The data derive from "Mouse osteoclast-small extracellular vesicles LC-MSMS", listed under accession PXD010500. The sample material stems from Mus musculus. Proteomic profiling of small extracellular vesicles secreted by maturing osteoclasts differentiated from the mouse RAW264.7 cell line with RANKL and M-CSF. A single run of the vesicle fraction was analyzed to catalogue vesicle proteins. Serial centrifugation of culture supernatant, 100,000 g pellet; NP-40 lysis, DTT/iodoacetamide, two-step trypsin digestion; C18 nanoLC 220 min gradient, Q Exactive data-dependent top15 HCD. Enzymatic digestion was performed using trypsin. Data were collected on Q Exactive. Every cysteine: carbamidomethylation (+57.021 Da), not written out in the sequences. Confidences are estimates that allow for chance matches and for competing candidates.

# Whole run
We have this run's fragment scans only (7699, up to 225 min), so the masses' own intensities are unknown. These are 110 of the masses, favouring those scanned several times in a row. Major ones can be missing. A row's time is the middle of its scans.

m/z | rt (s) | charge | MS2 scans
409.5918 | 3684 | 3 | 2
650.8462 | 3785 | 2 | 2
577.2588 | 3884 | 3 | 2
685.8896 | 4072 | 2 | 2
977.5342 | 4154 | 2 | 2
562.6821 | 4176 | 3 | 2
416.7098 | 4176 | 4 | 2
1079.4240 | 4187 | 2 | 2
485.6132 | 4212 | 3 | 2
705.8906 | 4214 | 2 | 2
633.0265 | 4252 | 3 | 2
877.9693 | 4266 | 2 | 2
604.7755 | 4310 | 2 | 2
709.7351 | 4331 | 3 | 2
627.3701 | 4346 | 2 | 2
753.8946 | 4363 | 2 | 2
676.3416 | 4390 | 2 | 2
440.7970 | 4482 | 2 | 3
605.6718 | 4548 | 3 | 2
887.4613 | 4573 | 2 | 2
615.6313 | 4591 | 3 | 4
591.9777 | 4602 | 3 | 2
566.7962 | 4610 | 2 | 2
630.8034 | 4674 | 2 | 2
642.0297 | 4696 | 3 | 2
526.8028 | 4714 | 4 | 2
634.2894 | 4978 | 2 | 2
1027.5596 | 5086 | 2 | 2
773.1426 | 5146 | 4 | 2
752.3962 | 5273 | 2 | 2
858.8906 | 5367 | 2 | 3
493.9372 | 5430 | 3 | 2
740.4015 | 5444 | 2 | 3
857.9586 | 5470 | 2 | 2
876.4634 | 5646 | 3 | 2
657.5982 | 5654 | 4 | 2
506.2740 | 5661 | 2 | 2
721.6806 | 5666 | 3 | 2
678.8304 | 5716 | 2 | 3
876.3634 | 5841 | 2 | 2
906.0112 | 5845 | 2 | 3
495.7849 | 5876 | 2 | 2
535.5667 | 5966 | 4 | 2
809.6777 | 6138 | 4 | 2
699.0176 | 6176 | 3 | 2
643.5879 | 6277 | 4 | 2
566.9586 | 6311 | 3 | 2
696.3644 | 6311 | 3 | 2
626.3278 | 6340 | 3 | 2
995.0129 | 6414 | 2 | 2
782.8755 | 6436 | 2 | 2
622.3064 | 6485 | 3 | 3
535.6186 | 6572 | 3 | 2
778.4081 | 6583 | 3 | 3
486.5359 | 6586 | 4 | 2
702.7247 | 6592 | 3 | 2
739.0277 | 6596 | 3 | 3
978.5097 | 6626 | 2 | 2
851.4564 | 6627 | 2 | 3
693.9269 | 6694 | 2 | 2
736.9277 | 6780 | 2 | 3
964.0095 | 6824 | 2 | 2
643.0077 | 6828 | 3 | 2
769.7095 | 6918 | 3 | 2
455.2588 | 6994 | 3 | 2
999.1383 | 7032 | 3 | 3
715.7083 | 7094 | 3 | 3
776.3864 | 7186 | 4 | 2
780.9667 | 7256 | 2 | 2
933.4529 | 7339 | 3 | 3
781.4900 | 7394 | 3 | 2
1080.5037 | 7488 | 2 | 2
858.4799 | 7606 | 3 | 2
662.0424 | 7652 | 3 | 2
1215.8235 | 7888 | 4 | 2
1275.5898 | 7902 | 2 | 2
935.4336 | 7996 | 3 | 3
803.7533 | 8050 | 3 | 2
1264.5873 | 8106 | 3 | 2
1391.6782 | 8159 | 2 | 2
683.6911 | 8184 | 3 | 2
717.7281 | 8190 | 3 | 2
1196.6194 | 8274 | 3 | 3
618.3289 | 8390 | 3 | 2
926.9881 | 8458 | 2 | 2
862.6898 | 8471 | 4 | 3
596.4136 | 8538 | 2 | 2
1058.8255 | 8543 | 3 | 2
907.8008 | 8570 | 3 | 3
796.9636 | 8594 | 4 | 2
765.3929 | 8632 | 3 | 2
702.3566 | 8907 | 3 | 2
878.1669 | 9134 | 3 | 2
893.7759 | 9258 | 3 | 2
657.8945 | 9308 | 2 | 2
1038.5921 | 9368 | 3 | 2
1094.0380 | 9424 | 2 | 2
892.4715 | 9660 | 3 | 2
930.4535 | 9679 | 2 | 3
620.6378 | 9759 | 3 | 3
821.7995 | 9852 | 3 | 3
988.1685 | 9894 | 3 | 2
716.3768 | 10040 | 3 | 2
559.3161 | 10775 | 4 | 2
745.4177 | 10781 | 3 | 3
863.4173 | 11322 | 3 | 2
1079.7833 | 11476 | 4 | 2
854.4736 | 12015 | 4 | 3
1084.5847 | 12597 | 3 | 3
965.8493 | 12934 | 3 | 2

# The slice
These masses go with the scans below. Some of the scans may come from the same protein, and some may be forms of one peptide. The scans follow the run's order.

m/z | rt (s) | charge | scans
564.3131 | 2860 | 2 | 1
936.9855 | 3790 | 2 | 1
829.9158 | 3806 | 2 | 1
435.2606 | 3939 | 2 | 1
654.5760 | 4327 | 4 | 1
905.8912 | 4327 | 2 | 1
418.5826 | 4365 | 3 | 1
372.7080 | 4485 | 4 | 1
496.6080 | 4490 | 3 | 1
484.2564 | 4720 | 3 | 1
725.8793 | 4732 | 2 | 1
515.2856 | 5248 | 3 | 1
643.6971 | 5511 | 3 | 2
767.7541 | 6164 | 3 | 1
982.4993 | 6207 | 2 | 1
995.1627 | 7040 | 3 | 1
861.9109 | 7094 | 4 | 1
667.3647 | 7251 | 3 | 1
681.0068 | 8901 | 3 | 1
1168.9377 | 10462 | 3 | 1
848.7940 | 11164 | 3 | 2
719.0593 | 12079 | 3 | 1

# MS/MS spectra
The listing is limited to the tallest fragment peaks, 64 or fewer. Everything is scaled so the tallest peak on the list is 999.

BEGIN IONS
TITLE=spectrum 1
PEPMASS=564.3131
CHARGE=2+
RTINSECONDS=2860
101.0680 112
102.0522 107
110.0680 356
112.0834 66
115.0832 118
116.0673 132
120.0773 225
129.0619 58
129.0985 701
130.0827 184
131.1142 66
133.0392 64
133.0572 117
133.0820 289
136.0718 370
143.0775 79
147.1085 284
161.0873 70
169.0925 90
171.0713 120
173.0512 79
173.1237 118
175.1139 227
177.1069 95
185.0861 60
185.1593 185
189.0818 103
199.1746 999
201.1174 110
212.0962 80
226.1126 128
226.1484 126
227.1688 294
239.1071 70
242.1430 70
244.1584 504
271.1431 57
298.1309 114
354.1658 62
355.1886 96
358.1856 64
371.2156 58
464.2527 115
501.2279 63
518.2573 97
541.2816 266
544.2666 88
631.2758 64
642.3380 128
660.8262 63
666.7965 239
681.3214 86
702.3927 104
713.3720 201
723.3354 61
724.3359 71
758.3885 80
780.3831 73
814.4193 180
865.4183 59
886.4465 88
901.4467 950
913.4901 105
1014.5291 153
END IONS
Putative peptide: LLYSYLNNK (fairly high, 85%); or other (very low, 15%)
Marked peaks:
* 901.45 = y7
* 1014.53 = y8

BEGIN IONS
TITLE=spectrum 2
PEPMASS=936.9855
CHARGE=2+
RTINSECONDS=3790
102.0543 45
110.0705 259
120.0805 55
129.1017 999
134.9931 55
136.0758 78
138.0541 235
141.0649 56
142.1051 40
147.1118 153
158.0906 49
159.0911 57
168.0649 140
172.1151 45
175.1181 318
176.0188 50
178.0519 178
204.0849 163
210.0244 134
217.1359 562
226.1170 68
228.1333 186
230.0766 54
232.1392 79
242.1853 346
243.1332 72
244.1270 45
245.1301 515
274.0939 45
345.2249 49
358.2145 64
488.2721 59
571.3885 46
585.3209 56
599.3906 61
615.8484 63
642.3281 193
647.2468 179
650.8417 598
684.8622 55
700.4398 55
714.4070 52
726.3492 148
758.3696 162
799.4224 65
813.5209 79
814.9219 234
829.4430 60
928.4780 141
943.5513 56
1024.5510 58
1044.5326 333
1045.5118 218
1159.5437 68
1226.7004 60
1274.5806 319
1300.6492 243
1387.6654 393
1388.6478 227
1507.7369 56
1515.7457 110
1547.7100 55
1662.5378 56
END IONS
Putative peptide: MILKIDDIRKPGESEE (fairly high, 90%)
Marked peaks:
* 217.14 = a2
* 245.13 = b2
* 1387.67 = y12
* 1044.53 = y9
* 1274.58 = y11
* 814.92 = y14++
* 647.25 = y6
* 758.37 = y13++
* 928.48 = parent-NH3++
* 1515.75 = y13
* 1159.54 = y10
* 358.21 = b3
* 599.39 = b5
* 1226.70 = b10
* 829.44 = b7
* 714.41 = b6
* 102.05 = imm. E

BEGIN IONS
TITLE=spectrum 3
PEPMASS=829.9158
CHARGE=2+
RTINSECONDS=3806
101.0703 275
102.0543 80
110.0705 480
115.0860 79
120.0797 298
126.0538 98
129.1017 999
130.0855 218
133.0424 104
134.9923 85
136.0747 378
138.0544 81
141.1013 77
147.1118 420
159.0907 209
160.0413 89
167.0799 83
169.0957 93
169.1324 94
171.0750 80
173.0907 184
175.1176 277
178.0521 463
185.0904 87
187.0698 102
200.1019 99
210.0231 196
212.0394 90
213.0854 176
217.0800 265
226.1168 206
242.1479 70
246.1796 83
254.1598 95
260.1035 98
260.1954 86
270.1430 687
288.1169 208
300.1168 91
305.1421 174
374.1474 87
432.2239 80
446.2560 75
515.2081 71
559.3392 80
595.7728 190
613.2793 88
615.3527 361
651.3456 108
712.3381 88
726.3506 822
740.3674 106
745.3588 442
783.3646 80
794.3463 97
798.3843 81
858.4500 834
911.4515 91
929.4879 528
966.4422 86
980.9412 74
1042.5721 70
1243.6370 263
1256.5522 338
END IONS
Putative peptide: TDAQSNLAPSDLAEVK (high, 99%)
Marked peaks:
* 129.10 = y1-H2O
* 858.45 = y8
* 929.49 = y9
* 147.11 = y1
* 101.07 = imm. Q
* 217.08 = b2
* 1243.64 = y12
* 130.09 = y1-NH3
* 288.12 = b3
* 300.12 = internal PSD
* 613.28 = internal PSDLAE
* 246.18 = y2
* 559.34 = y5
* 102.05 = imm. E
* 783.36 = b8-H2O
* 446.26 = y4
* 1042.57 = y10

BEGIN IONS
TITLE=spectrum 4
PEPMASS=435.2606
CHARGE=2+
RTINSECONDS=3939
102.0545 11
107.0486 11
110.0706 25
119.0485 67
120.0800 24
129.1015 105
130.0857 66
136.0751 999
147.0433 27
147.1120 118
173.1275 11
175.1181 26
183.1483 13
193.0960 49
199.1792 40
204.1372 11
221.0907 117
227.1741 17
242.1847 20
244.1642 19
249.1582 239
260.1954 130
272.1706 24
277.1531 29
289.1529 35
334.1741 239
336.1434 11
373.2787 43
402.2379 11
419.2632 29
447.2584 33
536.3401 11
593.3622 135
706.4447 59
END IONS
Putative peptide: YLGYLLK (high, 99%)
Marked peaks:
* 136.08 = imm. Y
* 334.17 = b3
* 249.16 = a2
* 593.36 = y5
* 260.20 = y2
* 147.11 = y1
* 221.09 = internal GY
* 129.10 = y1-H2O
* 130.09 = y1-NH3
* 706.44 = y6
* 193.10 = internal GY-CO
* 373.28 = y3
* 199.18 = internal LL-CO
* 447.26 = internal LGYL
* 277.15 = b2
* 242.18 = y2-H2O
* 227.17 = internal LL
* 536.34 = y4

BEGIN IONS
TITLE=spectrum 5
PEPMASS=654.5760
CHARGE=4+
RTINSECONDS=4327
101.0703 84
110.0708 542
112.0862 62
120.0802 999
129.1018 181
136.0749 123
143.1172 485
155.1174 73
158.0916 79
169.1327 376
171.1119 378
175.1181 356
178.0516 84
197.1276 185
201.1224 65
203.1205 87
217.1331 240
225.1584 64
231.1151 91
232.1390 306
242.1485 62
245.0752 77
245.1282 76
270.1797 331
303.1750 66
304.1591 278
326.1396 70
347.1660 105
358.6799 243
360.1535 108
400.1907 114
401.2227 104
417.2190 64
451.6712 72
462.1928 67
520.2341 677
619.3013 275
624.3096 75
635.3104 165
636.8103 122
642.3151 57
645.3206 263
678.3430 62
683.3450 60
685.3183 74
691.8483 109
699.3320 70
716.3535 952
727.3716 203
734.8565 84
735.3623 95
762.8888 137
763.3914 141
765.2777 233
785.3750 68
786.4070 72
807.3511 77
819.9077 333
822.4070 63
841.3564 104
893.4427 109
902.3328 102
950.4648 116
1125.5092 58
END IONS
Putative peptide: AVVMISCNRHTLAANFNPVSEER (high, 99%)
Marked peaks:
* 120.08 = imm. F
* 716.35 = y6
* 520.23 = y4
* 110.07 = imm. H
* 143.12 = a2
* 171.11 = b2
* 169.13 = internal PV-CO
* 175.12 = y1
* 819.91 = b15++
* 270.18 = b3
* 304.16 = y2
* 619.30 = y5
* 358.68 = y6++
* 727.37 = b13++
* 197.13 = internal PV
* 635.31 = b11++
* 763.39 = b14++ isotope
* 762.89 = b14++
* 636.81 = y22++++
* 950.46 = b17++
* 691.85 = b12++
* 893.44 = b16++
* 401.22 = b4
* 231.12 = internal VM
* 203.12 = internal VM-CO
* 158.09 = y1-NH3
* 245.13 = internal MI
* 699.33 = y6-NH3
* 201.12 = internal IS
* 112.09 = imm. R-NH3
* 683.35 = b12-NH3++

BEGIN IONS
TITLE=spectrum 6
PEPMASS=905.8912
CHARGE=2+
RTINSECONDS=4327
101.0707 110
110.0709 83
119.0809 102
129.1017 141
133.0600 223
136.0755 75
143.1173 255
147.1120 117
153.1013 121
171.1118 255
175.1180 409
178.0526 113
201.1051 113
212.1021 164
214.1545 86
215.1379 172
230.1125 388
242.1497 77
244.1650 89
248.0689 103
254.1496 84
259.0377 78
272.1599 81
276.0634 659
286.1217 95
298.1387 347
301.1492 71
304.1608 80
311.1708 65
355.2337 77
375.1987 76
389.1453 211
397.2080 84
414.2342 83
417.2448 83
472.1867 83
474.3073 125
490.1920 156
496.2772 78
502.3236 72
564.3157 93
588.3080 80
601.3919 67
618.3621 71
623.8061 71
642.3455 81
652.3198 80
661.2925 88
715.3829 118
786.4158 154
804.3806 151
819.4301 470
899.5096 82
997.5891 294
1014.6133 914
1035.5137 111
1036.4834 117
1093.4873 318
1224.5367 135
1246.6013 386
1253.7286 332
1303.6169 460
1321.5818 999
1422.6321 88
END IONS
Putative peptide: DCLTPMGMTSENVAER (high, 99%)
Marked peaks:
* 1321.58 = y12
* 276.06 = b2
* 175.12 = y1
* 1093.49 = y10
* 389.15 = b3
* 490.19 = b4
* 804.38 = y7
* 1224.54 = y11
* 1036.48 = y9
* 248.07 = a2
* 286.12 = internal PMG
* 1422.63 = y13
* 661.29 = y12++
* 472.19 = b4-H2O
* 304.16 = y2
* 588.31 = y5
* 375.20 = y3

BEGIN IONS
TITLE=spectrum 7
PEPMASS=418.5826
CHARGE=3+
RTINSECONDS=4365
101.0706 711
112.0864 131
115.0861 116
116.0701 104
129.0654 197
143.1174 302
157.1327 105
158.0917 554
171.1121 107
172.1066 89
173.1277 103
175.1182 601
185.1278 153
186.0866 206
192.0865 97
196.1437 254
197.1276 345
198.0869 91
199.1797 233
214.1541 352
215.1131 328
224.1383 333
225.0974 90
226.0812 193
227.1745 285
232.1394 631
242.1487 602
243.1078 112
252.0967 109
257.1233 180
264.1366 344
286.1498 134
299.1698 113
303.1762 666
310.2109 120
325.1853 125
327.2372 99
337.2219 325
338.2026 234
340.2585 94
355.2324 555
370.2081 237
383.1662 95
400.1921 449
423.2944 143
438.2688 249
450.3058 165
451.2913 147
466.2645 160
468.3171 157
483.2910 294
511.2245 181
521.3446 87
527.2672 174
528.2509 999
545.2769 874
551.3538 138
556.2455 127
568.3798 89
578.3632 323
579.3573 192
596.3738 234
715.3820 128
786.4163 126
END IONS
Putative peptide: QLLLAGLQNAGR (high, 99%)
Marked peaks:
* 528.25 = y5-NH3
* 545.28 = y5
* 101.07 = a1
* 303.18 = y3
* 232.14 = y2
* 242.15 = b2
* 175.12 = y1
* 355.23 = b3
* 158.09 = y1-NH3
* 400.19 = y4-NH3
* 214.15 = a2
* 224.14 = b2-H2O
* 215.11 = y2-NH3
* 337.22 = b3-H2O
* 578.36 = b6-H2O
* 143.12 = internal GL-CO
* 227.17 = internal LL
* 370.21 = internal AGLQ
* 596.37 = b6
* 338.20 = b3-NH3
* 199.18 = internal LL-CO
* 186.09 = internal NA
* 129.07 = internal AG
* 450.31 = b4-H2O
* 468.32 = b4
* 185.13 = internal LA
* 451.29 = b4-NH3
* 286.15 = y3-NH3
* 112.09 = imm. R-NH3
* 715.38 = y7
* 786.42 = y8
* 299.17 = internal GLQ
* 243.11 = internal QN
* 171.11 = internal GL
* 157.13 = internal LA-CO
* 327.24 = a3
* 340.26 = internal LLL
* 568.38 = a6
* 521.34 = b5-H2O

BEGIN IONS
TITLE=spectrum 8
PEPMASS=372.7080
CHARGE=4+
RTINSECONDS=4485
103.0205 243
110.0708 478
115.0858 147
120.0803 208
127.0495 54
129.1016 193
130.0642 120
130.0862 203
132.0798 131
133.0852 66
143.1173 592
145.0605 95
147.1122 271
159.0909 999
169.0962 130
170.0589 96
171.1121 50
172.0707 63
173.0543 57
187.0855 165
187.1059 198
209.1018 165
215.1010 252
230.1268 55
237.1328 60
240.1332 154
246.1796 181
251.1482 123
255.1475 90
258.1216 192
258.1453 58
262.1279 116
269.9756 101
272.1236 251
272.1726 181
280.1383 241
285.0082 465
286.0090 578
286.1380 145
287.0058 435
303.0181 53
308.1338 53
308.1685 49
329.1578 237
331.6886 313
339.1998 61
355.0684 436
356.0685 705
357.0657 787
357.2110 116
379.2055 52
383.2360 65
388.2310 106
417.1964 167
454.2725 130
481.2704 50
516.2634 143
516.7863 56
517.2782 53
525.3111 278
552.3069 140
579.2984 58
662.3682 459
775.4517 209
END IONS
Putative peptide: VDGIAAWIHAAHVK (high, 99%)
Marked peaks:
* 159.09 = imm. W
* 110.07 = imm. H
* 662.37 = y6
* 331.69 = y6++
* 525.31 = y5
* 147.11 = y1
* 215.10 = b2
* 272.12 = b3
* 280.14 = internal HAA
* 329.16 = internal AAW
* 775.45 = y7
* 130.09 = y1-NH3
* 187.11 = a2
* 129.10 = y1-H2O
* 246.18 = y2
* 417.20 = internal HAAH
* 286.14 = internal DGI
* 552.31 = y10++
* 454.27 = y4
* 388.23 = y7++
* 383.24 = y3
* 516.79 = y9++
* 379.21 = internal AAHV
* 481.27 = y8++
* 308.17 = internal AHV

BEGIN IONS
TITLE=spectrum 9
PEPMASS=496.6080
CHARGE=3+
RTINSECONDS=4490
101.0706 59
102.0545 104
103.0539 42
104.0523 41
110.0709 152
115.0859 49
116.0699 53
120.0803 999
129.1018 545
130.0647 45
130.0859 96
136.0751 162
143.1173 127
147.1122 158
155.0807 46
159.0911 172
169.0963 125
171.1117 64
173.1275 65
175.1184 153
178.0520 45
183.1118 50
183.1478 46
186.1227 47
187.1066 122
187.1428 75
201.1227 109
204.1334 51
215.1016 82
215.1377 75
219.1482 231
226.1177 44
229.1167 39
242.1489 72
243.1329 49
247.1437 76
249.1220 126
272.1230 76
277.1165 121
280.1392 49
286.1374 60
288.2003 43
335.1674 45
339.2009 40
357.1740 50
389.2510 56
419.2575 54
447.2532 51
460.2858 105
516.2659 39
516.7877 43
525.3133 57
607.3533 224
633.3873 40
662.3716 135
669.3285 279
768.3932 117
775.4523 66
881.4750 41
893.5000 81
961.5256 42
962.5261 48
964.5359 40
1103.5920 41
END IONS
Same neutral mass as scan 8, in a different charge state and at about the same time. The peaks in common include scan 8's b2, b3, y1, y5, y6, y7 and y9++.
Putative peptide: VDGIAAWIHAAHVK (high, 99%)
Marked peaks:
* 129.10 = y1-H2O
* 159.09 = imm. W
* 147.11 = y1
* 110.07 = imm. H
* 662.37 = y6
* 187.11 = a2
* 130.09 = y1-NH3
* 215.10 = b2
* 272.12 = b3
* 775.45 = y7
* 525.31 = y5
* 962.53 = y8 isotope
* 516.79 = y9++
* 961.53 = y8

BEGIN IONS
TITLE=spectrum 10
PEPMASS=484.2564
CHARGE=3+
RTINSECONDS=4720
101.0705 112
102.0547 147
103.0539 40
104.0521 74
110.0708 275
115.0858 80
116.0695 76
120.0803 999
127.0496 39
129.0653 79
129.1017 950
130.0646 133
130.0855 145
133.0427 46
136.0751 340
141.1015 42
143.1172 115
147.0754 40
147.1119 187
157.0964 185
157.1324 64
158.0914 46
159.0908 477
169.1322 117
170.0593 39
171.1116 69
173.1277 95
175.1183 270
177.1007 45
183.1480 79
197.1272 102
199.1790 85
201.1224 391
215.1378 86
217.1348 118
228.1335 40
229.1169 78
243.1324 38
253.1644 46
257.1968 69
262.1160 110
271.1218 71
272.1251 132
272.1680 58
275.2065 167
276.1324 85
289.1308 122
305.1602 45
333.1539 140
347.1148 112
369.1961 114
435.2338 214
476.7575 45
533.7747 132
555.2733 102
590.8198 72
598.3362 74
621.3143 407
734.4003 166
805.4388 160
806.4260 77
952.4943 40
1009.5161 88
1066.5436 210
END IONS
Putative peptide: VGDIGGFAIWCKK (high, 99%)
Marked peaks:
* 120.08 = imm. F
* 129.10 = a2
* 159.09 = imm. W
* 621.31 = y4
* 201.12 = internal DI-CO
* 435.23 = y3
* 1066.54 = y9
* 147.11 = y1
* 157.10 = b2
* 275.21 = y2
* 734.40 = y5
* 805.44 = y6
* 130.09 = y1-NH3
* 333.15 = internal GGFA
* 272.13 = b3
* 533.77 = y9++
* 289.13 = internal CK
* 143.12 = internal IG-CO
* 347.11 = internal WC
* 262.12 = internal GGF
* 1009.52 = y8
* 276.13 = internal GFA
* 229.12 = internal DI
* 171.11 = internal IG
* 257.20 = y2-H2O
* 133.04 = imm. C(cam)
* 476.76 = y7++
* 952.49 = y7
* 228.13 = internal IGG

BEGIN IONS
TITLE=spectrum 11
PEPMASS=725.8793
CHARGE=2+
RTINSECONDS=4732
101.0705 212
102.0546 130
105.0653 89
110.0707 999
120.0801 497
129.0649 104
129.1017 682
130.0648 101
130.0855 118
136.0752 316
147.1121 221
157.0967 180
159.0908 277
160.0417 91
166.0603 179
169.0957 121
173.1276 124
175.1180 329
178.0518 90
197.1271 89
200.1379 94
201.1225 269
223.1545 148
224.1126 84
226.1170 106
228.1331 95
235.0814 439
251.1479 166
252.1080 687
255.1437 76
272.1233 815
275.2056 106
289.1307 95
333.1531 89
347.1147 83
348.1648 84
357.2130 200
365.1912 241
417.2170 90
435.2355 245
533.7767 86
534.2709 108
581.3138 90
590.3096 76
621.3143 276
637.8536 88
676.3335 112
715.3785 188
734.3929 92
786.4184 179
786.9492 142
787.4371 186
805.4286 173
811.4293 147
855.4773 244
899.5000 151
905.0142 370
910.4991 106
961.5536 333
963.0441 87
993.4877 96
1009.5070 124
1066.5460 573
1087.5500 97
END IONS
Same neutral mass as scan 10, in a different charge state and at about the same time. Recurring here: scan 10's y2, y3, y4, y5, y6, y8, y9 and y9++.
Putative peptide: VGDIGGFAIWCKK (high, 99%)
Marked peaks:
* 272.12 = b3
* 129.10 = a2
* 1066.55 = y9
* 120.08 = imm. F
* 159.09 = imm. W
* 621.31 = y4
* 435.24 = y3
* 147.11 = y1
* 157.10 = b2
* 805.43 = y6
* 1009.51 = y8
* 130.09 = y1-NH3
* 676.33 = y12++
* 275.21 = y2
* 228.13 = internal IGG
* 734.39 = y5
* 333.15 = internal GGFA
* 533.78 = y9++
* 590.31 = y10++

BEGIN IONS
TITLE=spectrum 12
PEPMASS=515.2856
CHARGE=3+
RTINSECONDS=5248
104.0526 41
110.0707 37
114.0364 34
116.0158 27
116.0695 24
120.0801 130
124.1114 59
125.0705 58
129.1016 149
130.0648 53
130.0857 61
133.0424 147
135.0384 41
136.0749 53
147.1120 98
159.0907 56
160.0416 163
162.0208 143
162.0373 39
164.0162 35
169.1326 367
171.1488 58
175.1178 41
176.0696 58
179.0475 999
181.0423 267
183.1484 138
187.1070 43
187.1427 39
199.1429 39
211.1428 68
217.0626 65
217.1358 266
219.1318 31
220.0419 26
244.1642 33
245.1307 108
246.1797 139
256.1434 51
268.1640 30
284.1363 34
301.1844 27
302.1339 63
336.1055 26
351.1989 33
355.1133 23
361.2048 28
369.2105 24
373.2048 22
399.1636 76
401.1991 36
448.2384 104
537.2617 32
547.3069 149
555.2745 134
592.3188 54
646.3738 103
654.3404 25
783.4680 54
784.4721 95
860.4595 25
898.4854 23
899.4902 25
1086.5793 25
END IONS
Putative peptide: LMPLGTADVVVSDVK (high, 99%)
Marked peaks:
* 217.14 = a2
* 129.10 = y1-H2O
* 547.31 = y5
* 246.18 = y2
* 555.27 = internal PLGTAD
* 245.13 = b2
* 448.24 = y4
* 646.37 = y6
* 147.11 = y1
* 302.13 = internal VSD
* 130.09 = y1-NH3
* 104.05 = imm. M
* 401.20 = internal VVSD
* 268.16 = internal PLG
* 361.20 = y3
* 369.21 = internal PLGT

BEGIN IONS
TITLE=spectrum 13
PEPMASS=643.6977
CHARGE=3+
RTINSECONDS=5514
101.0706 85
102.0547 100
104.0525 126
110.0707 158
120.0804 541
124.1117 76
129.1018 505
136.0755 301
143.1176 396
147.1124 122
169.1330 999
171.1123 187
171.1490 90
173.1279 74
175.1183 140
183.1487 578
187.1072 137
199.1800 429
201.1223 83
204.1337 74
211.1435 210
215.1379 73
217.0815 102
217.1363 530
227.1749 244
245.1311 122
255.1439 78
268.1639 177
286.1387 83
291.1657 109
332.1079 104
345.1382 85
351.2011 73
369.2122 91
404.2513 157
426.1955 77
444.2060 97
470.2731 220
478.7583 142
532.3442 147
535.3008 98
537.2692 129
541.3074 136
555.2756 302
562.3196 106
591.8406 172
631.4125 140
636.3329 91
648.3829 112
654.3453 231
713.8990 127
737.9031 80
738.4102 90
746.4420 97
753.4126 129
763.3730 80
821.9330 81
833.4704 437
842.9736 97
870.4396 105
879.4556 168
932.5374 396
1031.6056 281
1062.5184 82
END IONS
Relative to scan 12, this peptide measures about 385.24 Da heavier. Recurring here: scan 12's b2 and y1. Moved by the same mass: scan 12's y2 to 631.41 (y6 here), y3 to 746.44 (y7 here), y4 to 833.47 (y8 here), y5 to 932.54 (y9 here), y6 to 1031.61 (y10 here).
Putative peptide: LMPLGTADVVVSDVKLSGK (high, 99%)
Marked peaks:
* 217.14 = a2
* 129.10 = y1-H2O
* 833.47 = y8
* 932.54 = y9
* 555.28 = internal PLGTAD
* 1031.61 = y10
* 268.16 = internal PLG
* 404.25 = y4
* 532.34 = y5
* 631.41 = y6
* 187.11 = y2-NH3
* 104.05 = imm. M
* 147.11 = y1
* 245.13 = b2
* 291.17 = y3
* 562.32 = y17+++
* 842.97 = y17++
* 746.44 = y7
* 369.21 = internal PLGT
* 738.41 = y15++ isotope
* 345.14 = internal GTAD
* 286.14 = internal ADV
* 737.90 = y15++
* 204.13 = y2

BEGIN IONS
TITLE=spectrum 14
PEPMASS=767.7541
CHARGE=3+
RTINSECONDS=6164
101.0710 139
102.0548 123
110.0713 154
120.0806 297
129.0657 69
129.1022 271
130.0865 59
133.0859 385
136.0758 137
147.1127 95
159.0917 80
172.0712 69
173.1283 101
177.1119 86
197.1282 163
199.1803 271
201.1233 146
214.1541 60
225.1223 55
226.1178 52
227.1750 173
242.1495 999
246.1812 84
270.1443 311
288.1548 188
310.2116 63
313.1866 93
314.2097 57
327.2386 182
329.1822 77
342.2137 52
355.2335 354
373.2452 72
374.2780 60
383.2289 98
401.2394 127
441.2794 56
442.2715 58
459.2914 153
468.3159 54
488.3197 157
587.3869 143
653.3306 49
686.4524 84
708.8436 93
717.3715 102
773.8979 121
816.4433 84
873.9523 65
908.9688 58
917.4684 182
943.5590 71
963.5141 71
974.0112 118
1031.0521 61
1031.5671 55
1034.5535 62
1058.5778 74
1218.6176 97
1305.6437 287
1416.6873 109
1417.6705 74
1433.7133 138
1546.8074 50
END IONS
Putative peptide: GAIILSSLLQSCDQEVVNKVK (high, 99%)
Marked peaks:
* 242.15 = b3
* 355.23 = b4
* 270.14 = internal LSS-H2O
* 1305.64 = y11
* 199.18 = internal II-CO
* 129.10 = y1-H2O
* 288.15 = internal LSS
* 327.24 = a4
* 917.47 = y16++
* 227.18 = internal II
* 488.32 = y4
* 201.12 = internal LS
* 587.39 = y5
* 101.07 = a2
* 1433.71 = y12
* 401.24 = internal ILSS
* 102.05 = imm. E
* 773.90 = y13++
* 974.01 = y17++
* 1416.69 = y12-NH3
* 173.13 = internal LS-CO
* 1218.62 = y10
* 147.11 = y1
* 313.19 = internal VVN
* 708.84 = y12-NH3++
* 686.45 = y6
* 246.18 = y2
* 329.18 = internal LQS
* 1058.58 = y9
* 943.56 = y8
* 129.07 = b2
* 873.95 = y15++
* 374.28 = y3
* 214.15 = a3
* 130.09 = y1-NH3
* 908.97 = y16-NH3++
* 314.21 = internal ILS
* 441.28 = internal VVNK
* 468.32 = b5
* 342.21 = internal VNK
* 1546.81 = y13
* 653.33 = y11++

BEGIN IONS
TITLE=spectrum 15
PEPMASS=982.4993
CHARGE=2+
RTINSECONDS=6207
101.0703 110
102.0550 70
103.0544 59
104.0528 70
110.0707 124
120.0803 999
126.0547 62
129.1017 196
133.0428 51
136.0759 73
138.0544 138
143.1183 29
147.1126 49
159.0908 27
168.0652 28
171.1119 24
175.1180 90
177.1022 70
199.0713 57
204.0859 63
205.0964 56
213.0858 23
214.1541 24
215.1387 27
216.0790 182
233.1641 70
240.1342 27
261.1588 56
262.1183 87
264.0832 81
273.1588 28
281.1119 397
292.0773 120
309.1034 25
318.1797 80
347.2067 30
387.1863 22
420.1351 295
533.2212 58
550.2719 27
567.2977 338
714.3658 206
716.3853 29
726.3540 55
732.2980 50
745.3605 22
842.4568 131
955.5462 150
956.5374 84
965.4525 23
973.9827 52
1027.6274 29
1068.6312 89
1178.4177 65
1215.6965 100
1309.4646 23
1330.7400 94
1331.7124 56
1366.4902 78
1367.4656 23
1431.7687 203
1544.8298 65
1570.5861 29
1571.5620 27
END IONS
Putative peptide: CMQLTDFILKFPHSAR (high, 99%)
Marked peaks:
* 120.08 = imm. F
* 567.30 = y5
* 420.14 = b3
* 714.37 = y6
* 1431.77 = y12
* 955.55 = y8
* 842.46 = y7
* 110.07 = imm. H
* 292.08 = b2
* 101.07 = imm. Q
* 1215.70 = y10
* 1330.74 = y11
* 175.12 = y1
* 1068.63 = y9
* 264.08 = a2
* 104.05 = imm. M
* 233.16 = internal FI-CO
* 533.22 = b4
* 261.16 = internal FI
* 973.98 = parent-NH3++
* 133.04 = a1
* 716.39 = y12++
* 550.27 = y5-NH3
* 215.14 = internal LT
Likely interfering peptide: KEESEESEDDMGFGLFD, 2+, precursor 982.39. Ions: y2 281.11, b3 387.19, b6 732.30, b11 1309.46, b12 1366.49, b14 1570.59

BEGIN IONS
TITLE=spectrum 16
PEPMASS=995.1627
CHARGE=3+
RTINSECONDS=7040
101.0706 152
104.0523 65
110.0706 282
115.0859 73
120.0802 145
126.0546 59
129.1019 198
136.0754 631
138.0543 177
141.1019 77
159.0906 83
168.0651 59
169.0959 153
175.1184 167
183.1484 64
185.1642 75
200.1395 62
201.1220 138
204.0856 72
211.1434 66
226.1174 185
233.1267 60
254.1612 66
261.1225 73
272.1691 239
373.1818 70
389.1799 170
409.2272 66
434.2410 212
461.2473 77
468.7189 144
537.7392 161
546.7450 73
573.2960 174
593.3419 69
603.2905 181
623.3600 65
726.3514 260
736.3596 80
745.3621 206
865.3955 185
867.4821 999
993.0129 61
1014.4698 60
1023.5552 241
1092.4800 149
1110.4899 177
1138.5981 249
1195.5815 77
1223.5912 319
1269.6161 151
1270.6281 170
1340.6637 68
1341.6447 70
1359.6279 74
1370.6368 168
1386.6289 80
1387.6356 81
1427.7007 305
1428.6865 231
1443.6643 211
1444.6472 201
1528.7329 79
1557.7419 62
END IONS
Putative peptide: RTDSIYEASSLYGISAMDGVPFTLHPR (high, 99%)
Marked peaks:
* 867.48 = y7
* 136.08 = imm. Y
* 1223.59 = b11
* 1427.70 = y13
* 110.07 = imm. H
* 1138.60 = y10
* 1023.56 = y9
* 272.17 = y2
* 434.24 = y7++
* 1443.66 = b13
* 865.40 = b7
* 603.29 = b11-H2O++
* 1110.49 = b10
* 573.30 = b5
* 1270.63 = y11 isotope
* 175.12 = y1
* 1269.62 = y11
* 1092.48 = b10-H2O
* 120.08 = imm. F
* 468.72 = b8++
* 201.12 = internal SI
* 1387.64 = b12 isotope
* 736.36 = b6
* 1386.63 = b12
* 1195.58 = a11
* 546.75 = b10-H2O++
* 373.18 = b3
* 1340.66 = y12
* 409.23 = y3
* 254.16 = y2-H2O
* 623.36 = y5
* 104.05 = imm. M

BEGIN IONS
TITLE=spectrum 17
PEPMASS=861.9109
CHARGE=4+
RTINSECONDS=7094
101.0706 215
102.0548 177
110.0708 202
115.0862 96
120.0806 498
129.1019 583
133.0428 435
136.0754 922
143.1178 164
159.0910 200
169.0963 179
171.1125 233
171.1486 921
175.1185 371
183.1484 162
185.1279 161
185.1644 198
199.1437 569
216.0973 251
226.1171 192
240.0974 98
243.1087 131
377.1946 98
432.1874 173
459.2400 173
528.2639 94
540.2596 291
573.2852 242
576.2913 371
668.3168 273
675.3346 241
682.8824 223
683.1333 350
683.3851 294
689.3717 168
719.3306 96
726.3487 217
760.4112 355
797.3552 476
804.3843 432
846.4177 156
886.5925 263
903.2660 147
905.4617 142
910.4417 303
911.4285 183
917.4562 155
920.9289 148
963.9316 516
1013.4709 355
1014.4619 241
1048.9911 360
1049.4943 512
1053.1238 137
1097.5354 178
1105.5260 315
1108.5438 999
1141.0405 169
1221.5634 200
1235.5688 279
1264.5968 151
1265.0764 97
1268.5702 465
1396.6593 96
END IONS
Putative peptide: VVYGGGAAEISCALAVSQEADKCPTLEQYAMR (high, 99%)
Marked peaks:
* 1108.54 = y9
* 136.08 = imm. Y
* 171.15 = a2
* 199.14 = b2
* 963.93 = y16++
* 1049.49 = y18++ isotope
* 797.36 = y6
* 1268.57 = y10
* 133.04 = imm. C(cam)
* 804.38 = b9
* 175.12 = y1
* 1048.99 = y18++
* 1013.47 = y17++
* 1105.53 = y19++
* 910.44 = y7
* 540.26 = y4
* 1235.57 = b13
* 668.32 = y5
* 216.10 = internal SQ
* 675.33 = b8
* 171.11 = internal AV
* 101.07 = imm. Q
* 102.05 = imm. E
* 432.19 = internal ISCA
* 1141.04 = y20++
* 143.12 = internal AV-CO
* 185.13 = internal AL
* 917.46 = b10
* 1264.60 = y22++
* 243.11 = internal GGGA
* 377.19 = y3
* 1396.66 = y11

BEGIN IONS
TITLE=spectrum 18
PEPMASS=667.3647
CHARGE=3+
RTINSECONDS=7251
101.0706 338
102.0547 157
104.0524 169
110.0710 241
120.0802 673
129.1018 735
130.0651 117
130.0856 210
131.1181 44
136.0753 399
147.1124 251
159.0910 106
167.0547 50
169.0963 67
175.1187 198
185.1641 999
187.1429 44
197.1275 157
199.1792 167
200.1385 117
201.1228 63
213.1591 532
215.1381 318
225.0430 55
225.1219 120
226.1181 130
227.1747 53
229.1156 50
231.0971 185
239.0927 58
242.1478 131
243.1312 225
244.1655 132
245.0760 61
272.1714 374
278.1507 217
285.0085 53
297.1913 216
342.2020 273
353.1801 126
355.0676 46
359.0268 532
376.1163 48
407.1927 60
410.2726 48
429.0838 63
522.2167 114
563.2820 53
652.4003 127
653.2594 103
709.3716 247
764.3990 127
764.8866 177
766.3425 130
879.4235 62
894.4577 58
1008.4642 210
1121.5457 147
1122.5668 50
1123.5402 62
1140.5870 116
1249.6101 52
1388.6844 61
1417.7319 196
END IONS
Putative peptide: VLELQPAKLELIMDEMK (high, 99%)
Marked peaks:
* 185.16 = a2
* 129.10 = y1-H2O
* 213.16 = b2
* 101.07 = imm. Q
* 342.20 = b3
* 147.11 = y1
* 709.37 = y12++
* 278.15 = y2
* 297.19 = internal PAK
* 130.09 = y1-NH3
* 1008.46 = y8
* 1417.73 = y12
* 764.89 = y13-NH3++
* 104.05 = imm. M
* 102.05 = imm. E
* 1121.55 = y9
* 766.34 = y6
* 652.40 = internal PAKLEL
* 764.40 = y13-H2O++
* 522.22 = y4
* 653.26 = y5
* 879.42 = y7
* 407.19 = y3
* 894.46 = y15++
* 376.12 = internal MDE
* 410.27 = internal PAKL

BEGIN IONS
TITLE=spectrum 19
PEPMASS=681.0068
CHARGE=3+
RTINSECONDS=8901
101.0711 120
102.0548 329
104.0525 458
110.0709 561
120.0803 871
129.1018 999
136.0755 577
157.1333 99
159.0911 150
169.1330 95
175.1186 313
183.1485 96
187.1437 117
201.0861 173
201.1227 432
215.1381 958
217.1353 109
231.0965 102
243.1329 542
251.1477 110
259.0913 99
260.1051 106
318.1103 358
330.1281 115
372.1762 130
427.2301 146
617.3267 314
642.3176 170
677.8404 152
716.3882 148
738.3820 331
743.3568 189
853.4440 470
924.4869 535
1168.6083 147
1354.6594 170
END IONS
Putative peptide: LEEALMADMLAHVEELAR (high, 99%)
Marked peaks:
* 215.14 = a2
* 110.07 = imm. H
* 243.13 = b2
* 924.49 = y8
* 853.44 = y7
* 104.05 = imm. M
* 318.11 = internal MAD
* 102.05 = imm. E
* 617.33 = y5
* 175.12 = y1
* 743.36 = y13++
* 201.09 = internal EA
* 1354.66 = y12
* 642.32 = y11++
* 677.84 = y12++
* 716.39 = y6
* 1168.61 = y10
* 427.23 = y7++
* 372.18 = b3
* 330.13 = internal EEA
* 231.10 = internal EE-CO
* 259.09 = internal EE

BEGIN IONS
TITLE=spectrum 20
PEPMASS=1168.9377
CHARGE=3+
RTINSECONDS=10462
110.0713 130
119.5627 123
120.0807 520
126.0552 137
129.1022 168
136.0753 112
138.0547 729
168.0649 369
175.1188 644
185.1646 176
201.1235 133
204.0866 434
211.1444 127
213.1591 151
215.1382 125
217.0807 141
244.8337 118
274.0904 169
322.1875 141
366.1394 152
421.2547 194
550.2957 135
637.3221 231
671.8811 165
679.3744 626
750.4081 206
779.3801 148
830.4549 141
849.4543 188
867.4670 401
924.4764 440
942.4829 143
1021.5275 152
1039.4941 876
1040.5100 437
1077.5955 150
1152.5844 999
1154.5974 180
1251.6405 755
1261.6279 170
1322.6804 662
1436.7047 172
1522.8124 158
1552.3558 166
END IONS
Putative peptide: LVFSPHSVPLLTSLSEDCSLAVLDSSLSEVFR (fairly high, 90%)
Marked peaks:
* 1152.58 = y10
* 1039.49 = y9
* 1251.64 = y11
* 1322.68 = y12
* 175.12 = y1
* 120.08 = imm. F
* 924.48 = y8
* 867.47 = b8
* 637.32 = y5
* 750.41 = y6
* 421.25 = y3
* 849.45 = b8-H2O
* 185.16 = a2
* 1522.81 = y14
* 213.16 = b2
* 1077.60 = b10
* 322.19 = y2
* 217.08 = internal SE
* 550.30 = y4
* 201.12 = internal SL
* 110.07 = imm. H
* 211.14 = internal PL
* 215.14 = internal LT

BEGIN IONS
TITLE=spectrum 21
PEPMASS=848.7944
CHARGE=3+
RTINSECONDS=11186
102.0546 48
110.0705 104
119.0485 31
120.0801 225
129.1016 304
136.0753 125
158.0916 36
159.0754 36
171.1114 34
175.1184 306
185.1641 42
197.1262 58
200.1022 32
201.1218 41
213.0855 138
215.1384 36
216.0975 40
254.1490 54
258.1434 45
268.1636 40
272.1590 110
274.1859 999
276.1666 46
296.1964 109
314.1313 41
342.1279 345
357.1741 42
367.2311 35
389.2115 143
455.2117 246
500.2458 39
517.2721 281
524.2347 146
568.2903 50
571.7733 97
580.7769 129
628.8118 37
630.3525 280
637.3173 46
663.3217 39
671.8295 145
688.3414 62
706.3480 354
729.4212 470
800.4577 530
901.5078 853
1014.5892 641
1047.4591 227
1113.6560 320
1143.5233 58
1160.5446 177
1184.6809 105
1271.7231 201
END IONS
Putative peptide: GGFKNTTPDELLSAVLTAVLQDVR (high, 99%)
Marked peaks:
* 274.19 = y2
* 901.51 = y8
* 1014.59 = y9
* 800.46 = y7
* 729.42 = y6
* 706.35 = b7
* 342.13 = internal PDE
* 1113.66 = y10
* 175.12 = y1
* 517.27 = y4
* 630.35 = y5
* 455.21 = internal PDEL
* 1047.46 = b10
* 120.08 = imm. F
* 1271.72 = y12
* 1160.54 = b11
* 524.23 = b10++
* 671.83 = b13-H2O++
* 389.21 = y3
* 213.09 = internal PD
* 580.78 = b11++
* 272.16 = internal LSA
* 1184.68 = y11
* 571.77 = b11-H2O++
* 688.34 = b7-H2O
* 1143.52 = b11-NH3
* 197.13 = internal LT-H2O
* 254.15 = internal LSA-H2O
* 568.29 = internal PDELL
* 102.05 = imm. E
* 637.32 = b12++
* 276.17 = internal FK
* 258.14 = internal SAV
* 357.17 = internal LQD
* 201.12 = internal LS
* 314.13 = internal TPD
* 216.10 = internal NT
* 500.25 = y4-NH3
* 628.81 = b12-NH3++
* 215.14 = internal LT
* 159.08 = internal SA
* 158.09 = y1-NH3
* 171.11 = internal AV

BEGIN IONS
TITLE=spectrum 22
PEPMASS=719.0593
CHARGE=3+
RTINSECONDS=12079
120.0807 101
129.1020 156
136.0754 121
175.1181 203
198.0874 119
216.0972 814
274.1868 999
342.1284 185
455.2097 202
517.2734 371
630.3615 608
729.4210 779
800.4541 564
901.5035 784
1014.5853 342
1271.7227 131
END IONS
Relative to scan 21, this peptide measures about 389.21 Da lighter. Recurring here: that scan's y2, y4, y5, y6, y7, y8, y9 and y12.
Putative peptide: NTTPDELLSAVLTAVLQDVR (high, 99%)
Marked peaks:
* 274.19 = y2
* 216.10 = b2
* 901.50 = y8
* 729.42 = y6
* 630.36 = y5
* 800.45 = y7
* 517.27 = y4
* 1014.59 = y9
* 175.12 = y1
* 455.21 = internal PDEL
* 342.13 = internal PDE
* 1271.72 = y12
* 198.09 = b2-H2O

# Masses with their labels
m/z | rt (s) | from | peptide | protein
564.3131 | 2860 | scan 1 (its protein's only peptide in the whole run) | LLYSYLNNK | Spocd1 (rests on one peptide)
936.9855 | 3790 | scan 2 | MILKIDDIRKPGESEE | Cct5
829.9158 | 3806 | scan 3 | TDAQSNLAPSDLAEVK | Rnf213
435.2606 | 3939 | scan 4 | YLGYLLK | gag-pro-pol
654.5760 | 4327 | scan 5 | AVVMISCNRHTLAANFNPVSEER | M6pr
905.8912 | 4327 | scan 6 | DCLTPMGMTSENVAER | Acaa1a
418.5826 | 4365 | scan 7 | QLLLAGLQNAGR | gag-pro-pol
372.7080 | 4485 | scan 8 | VDGIAAWIHAAHVK | gag-pro-pol
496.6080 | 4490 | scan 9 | VDGIAAWIHAAHVK | gag-pro-pol
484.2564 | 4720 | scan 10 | VGDIGGFAIWCKK | Mvb12a
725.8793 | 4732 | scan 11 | VGDIGGFAIWCKK | Mvb12a
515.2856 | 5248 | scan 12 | LMPLGTADVVVSDVK | Mvb12a
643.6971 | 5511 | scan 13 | LMPLGTADVVVSDVKLSGK | Mvb12a
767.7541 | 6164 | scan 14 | GAIILSSLLQSCDQEVVNKVK | Pum3
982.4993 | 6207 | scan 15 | CMQLTDFILKFPHSAR | Rpl14
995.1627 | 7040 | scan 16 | RTDSIYEASSLYGISAMDGVPFTLHPR | Mvb12a
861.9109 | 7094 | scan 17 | VVYGGGAAEISCALAVSQEADKCPTLEQYAMR | Cct5
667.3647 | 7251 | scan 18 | VLELQPAKLELIMDEMK | Pum3
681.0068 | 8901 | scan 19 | LEEALMADMLAHVEELAR | Mbd3
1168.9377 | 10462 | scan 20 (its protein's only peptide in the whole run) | LVFSPHSVPLLTSLSEDCSLAVLDSSLSEVFR | Wdr77 (rests on one peptide)
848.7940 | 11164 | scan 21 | GGFKNTTPDELLSAVLTAVLQDVR | Acaa1a
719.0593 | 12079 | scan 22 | NTTPDELLSAVLTAVLQDVR | Acaa1a

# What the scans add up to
- Scans 2 and 17: 2 peptides of T-complex protein 1 subunit epsilon (Cct5, P80316). These scans cover residues 418-449 and 526-541 of its 541 residues.
- Scans 4, 7, 8 and 9: 3 peptides of Gag-Pol polyprotein (gag-pro-pol, G4V4Z1). These scans cover residues 333-344, 925-931 and 1691-1704 of its 1737 residues.
- Scans 6, 21 and 22: 3 peptides of 3-ketoacyl-CoA thiolase A, peroxisomal (Acaa1a, Q921H8). These scans cover residues 54-77 and 176-191 of its 424 residues.
- Scans 10, 11, 12, 13 and 16: 4 peptides of Multivesicular body subunit 12A (Mvb12a, Q78HU3). These scans cover residues 107-125, 135-147 and 197-223 of its 271 residues.
- Scans 14 and 18: 2 peptides of Pumilio homolog 3 (Pum3, Q8BKS9). These scans cover residues 293-309 and 598-618 of its 647 residues.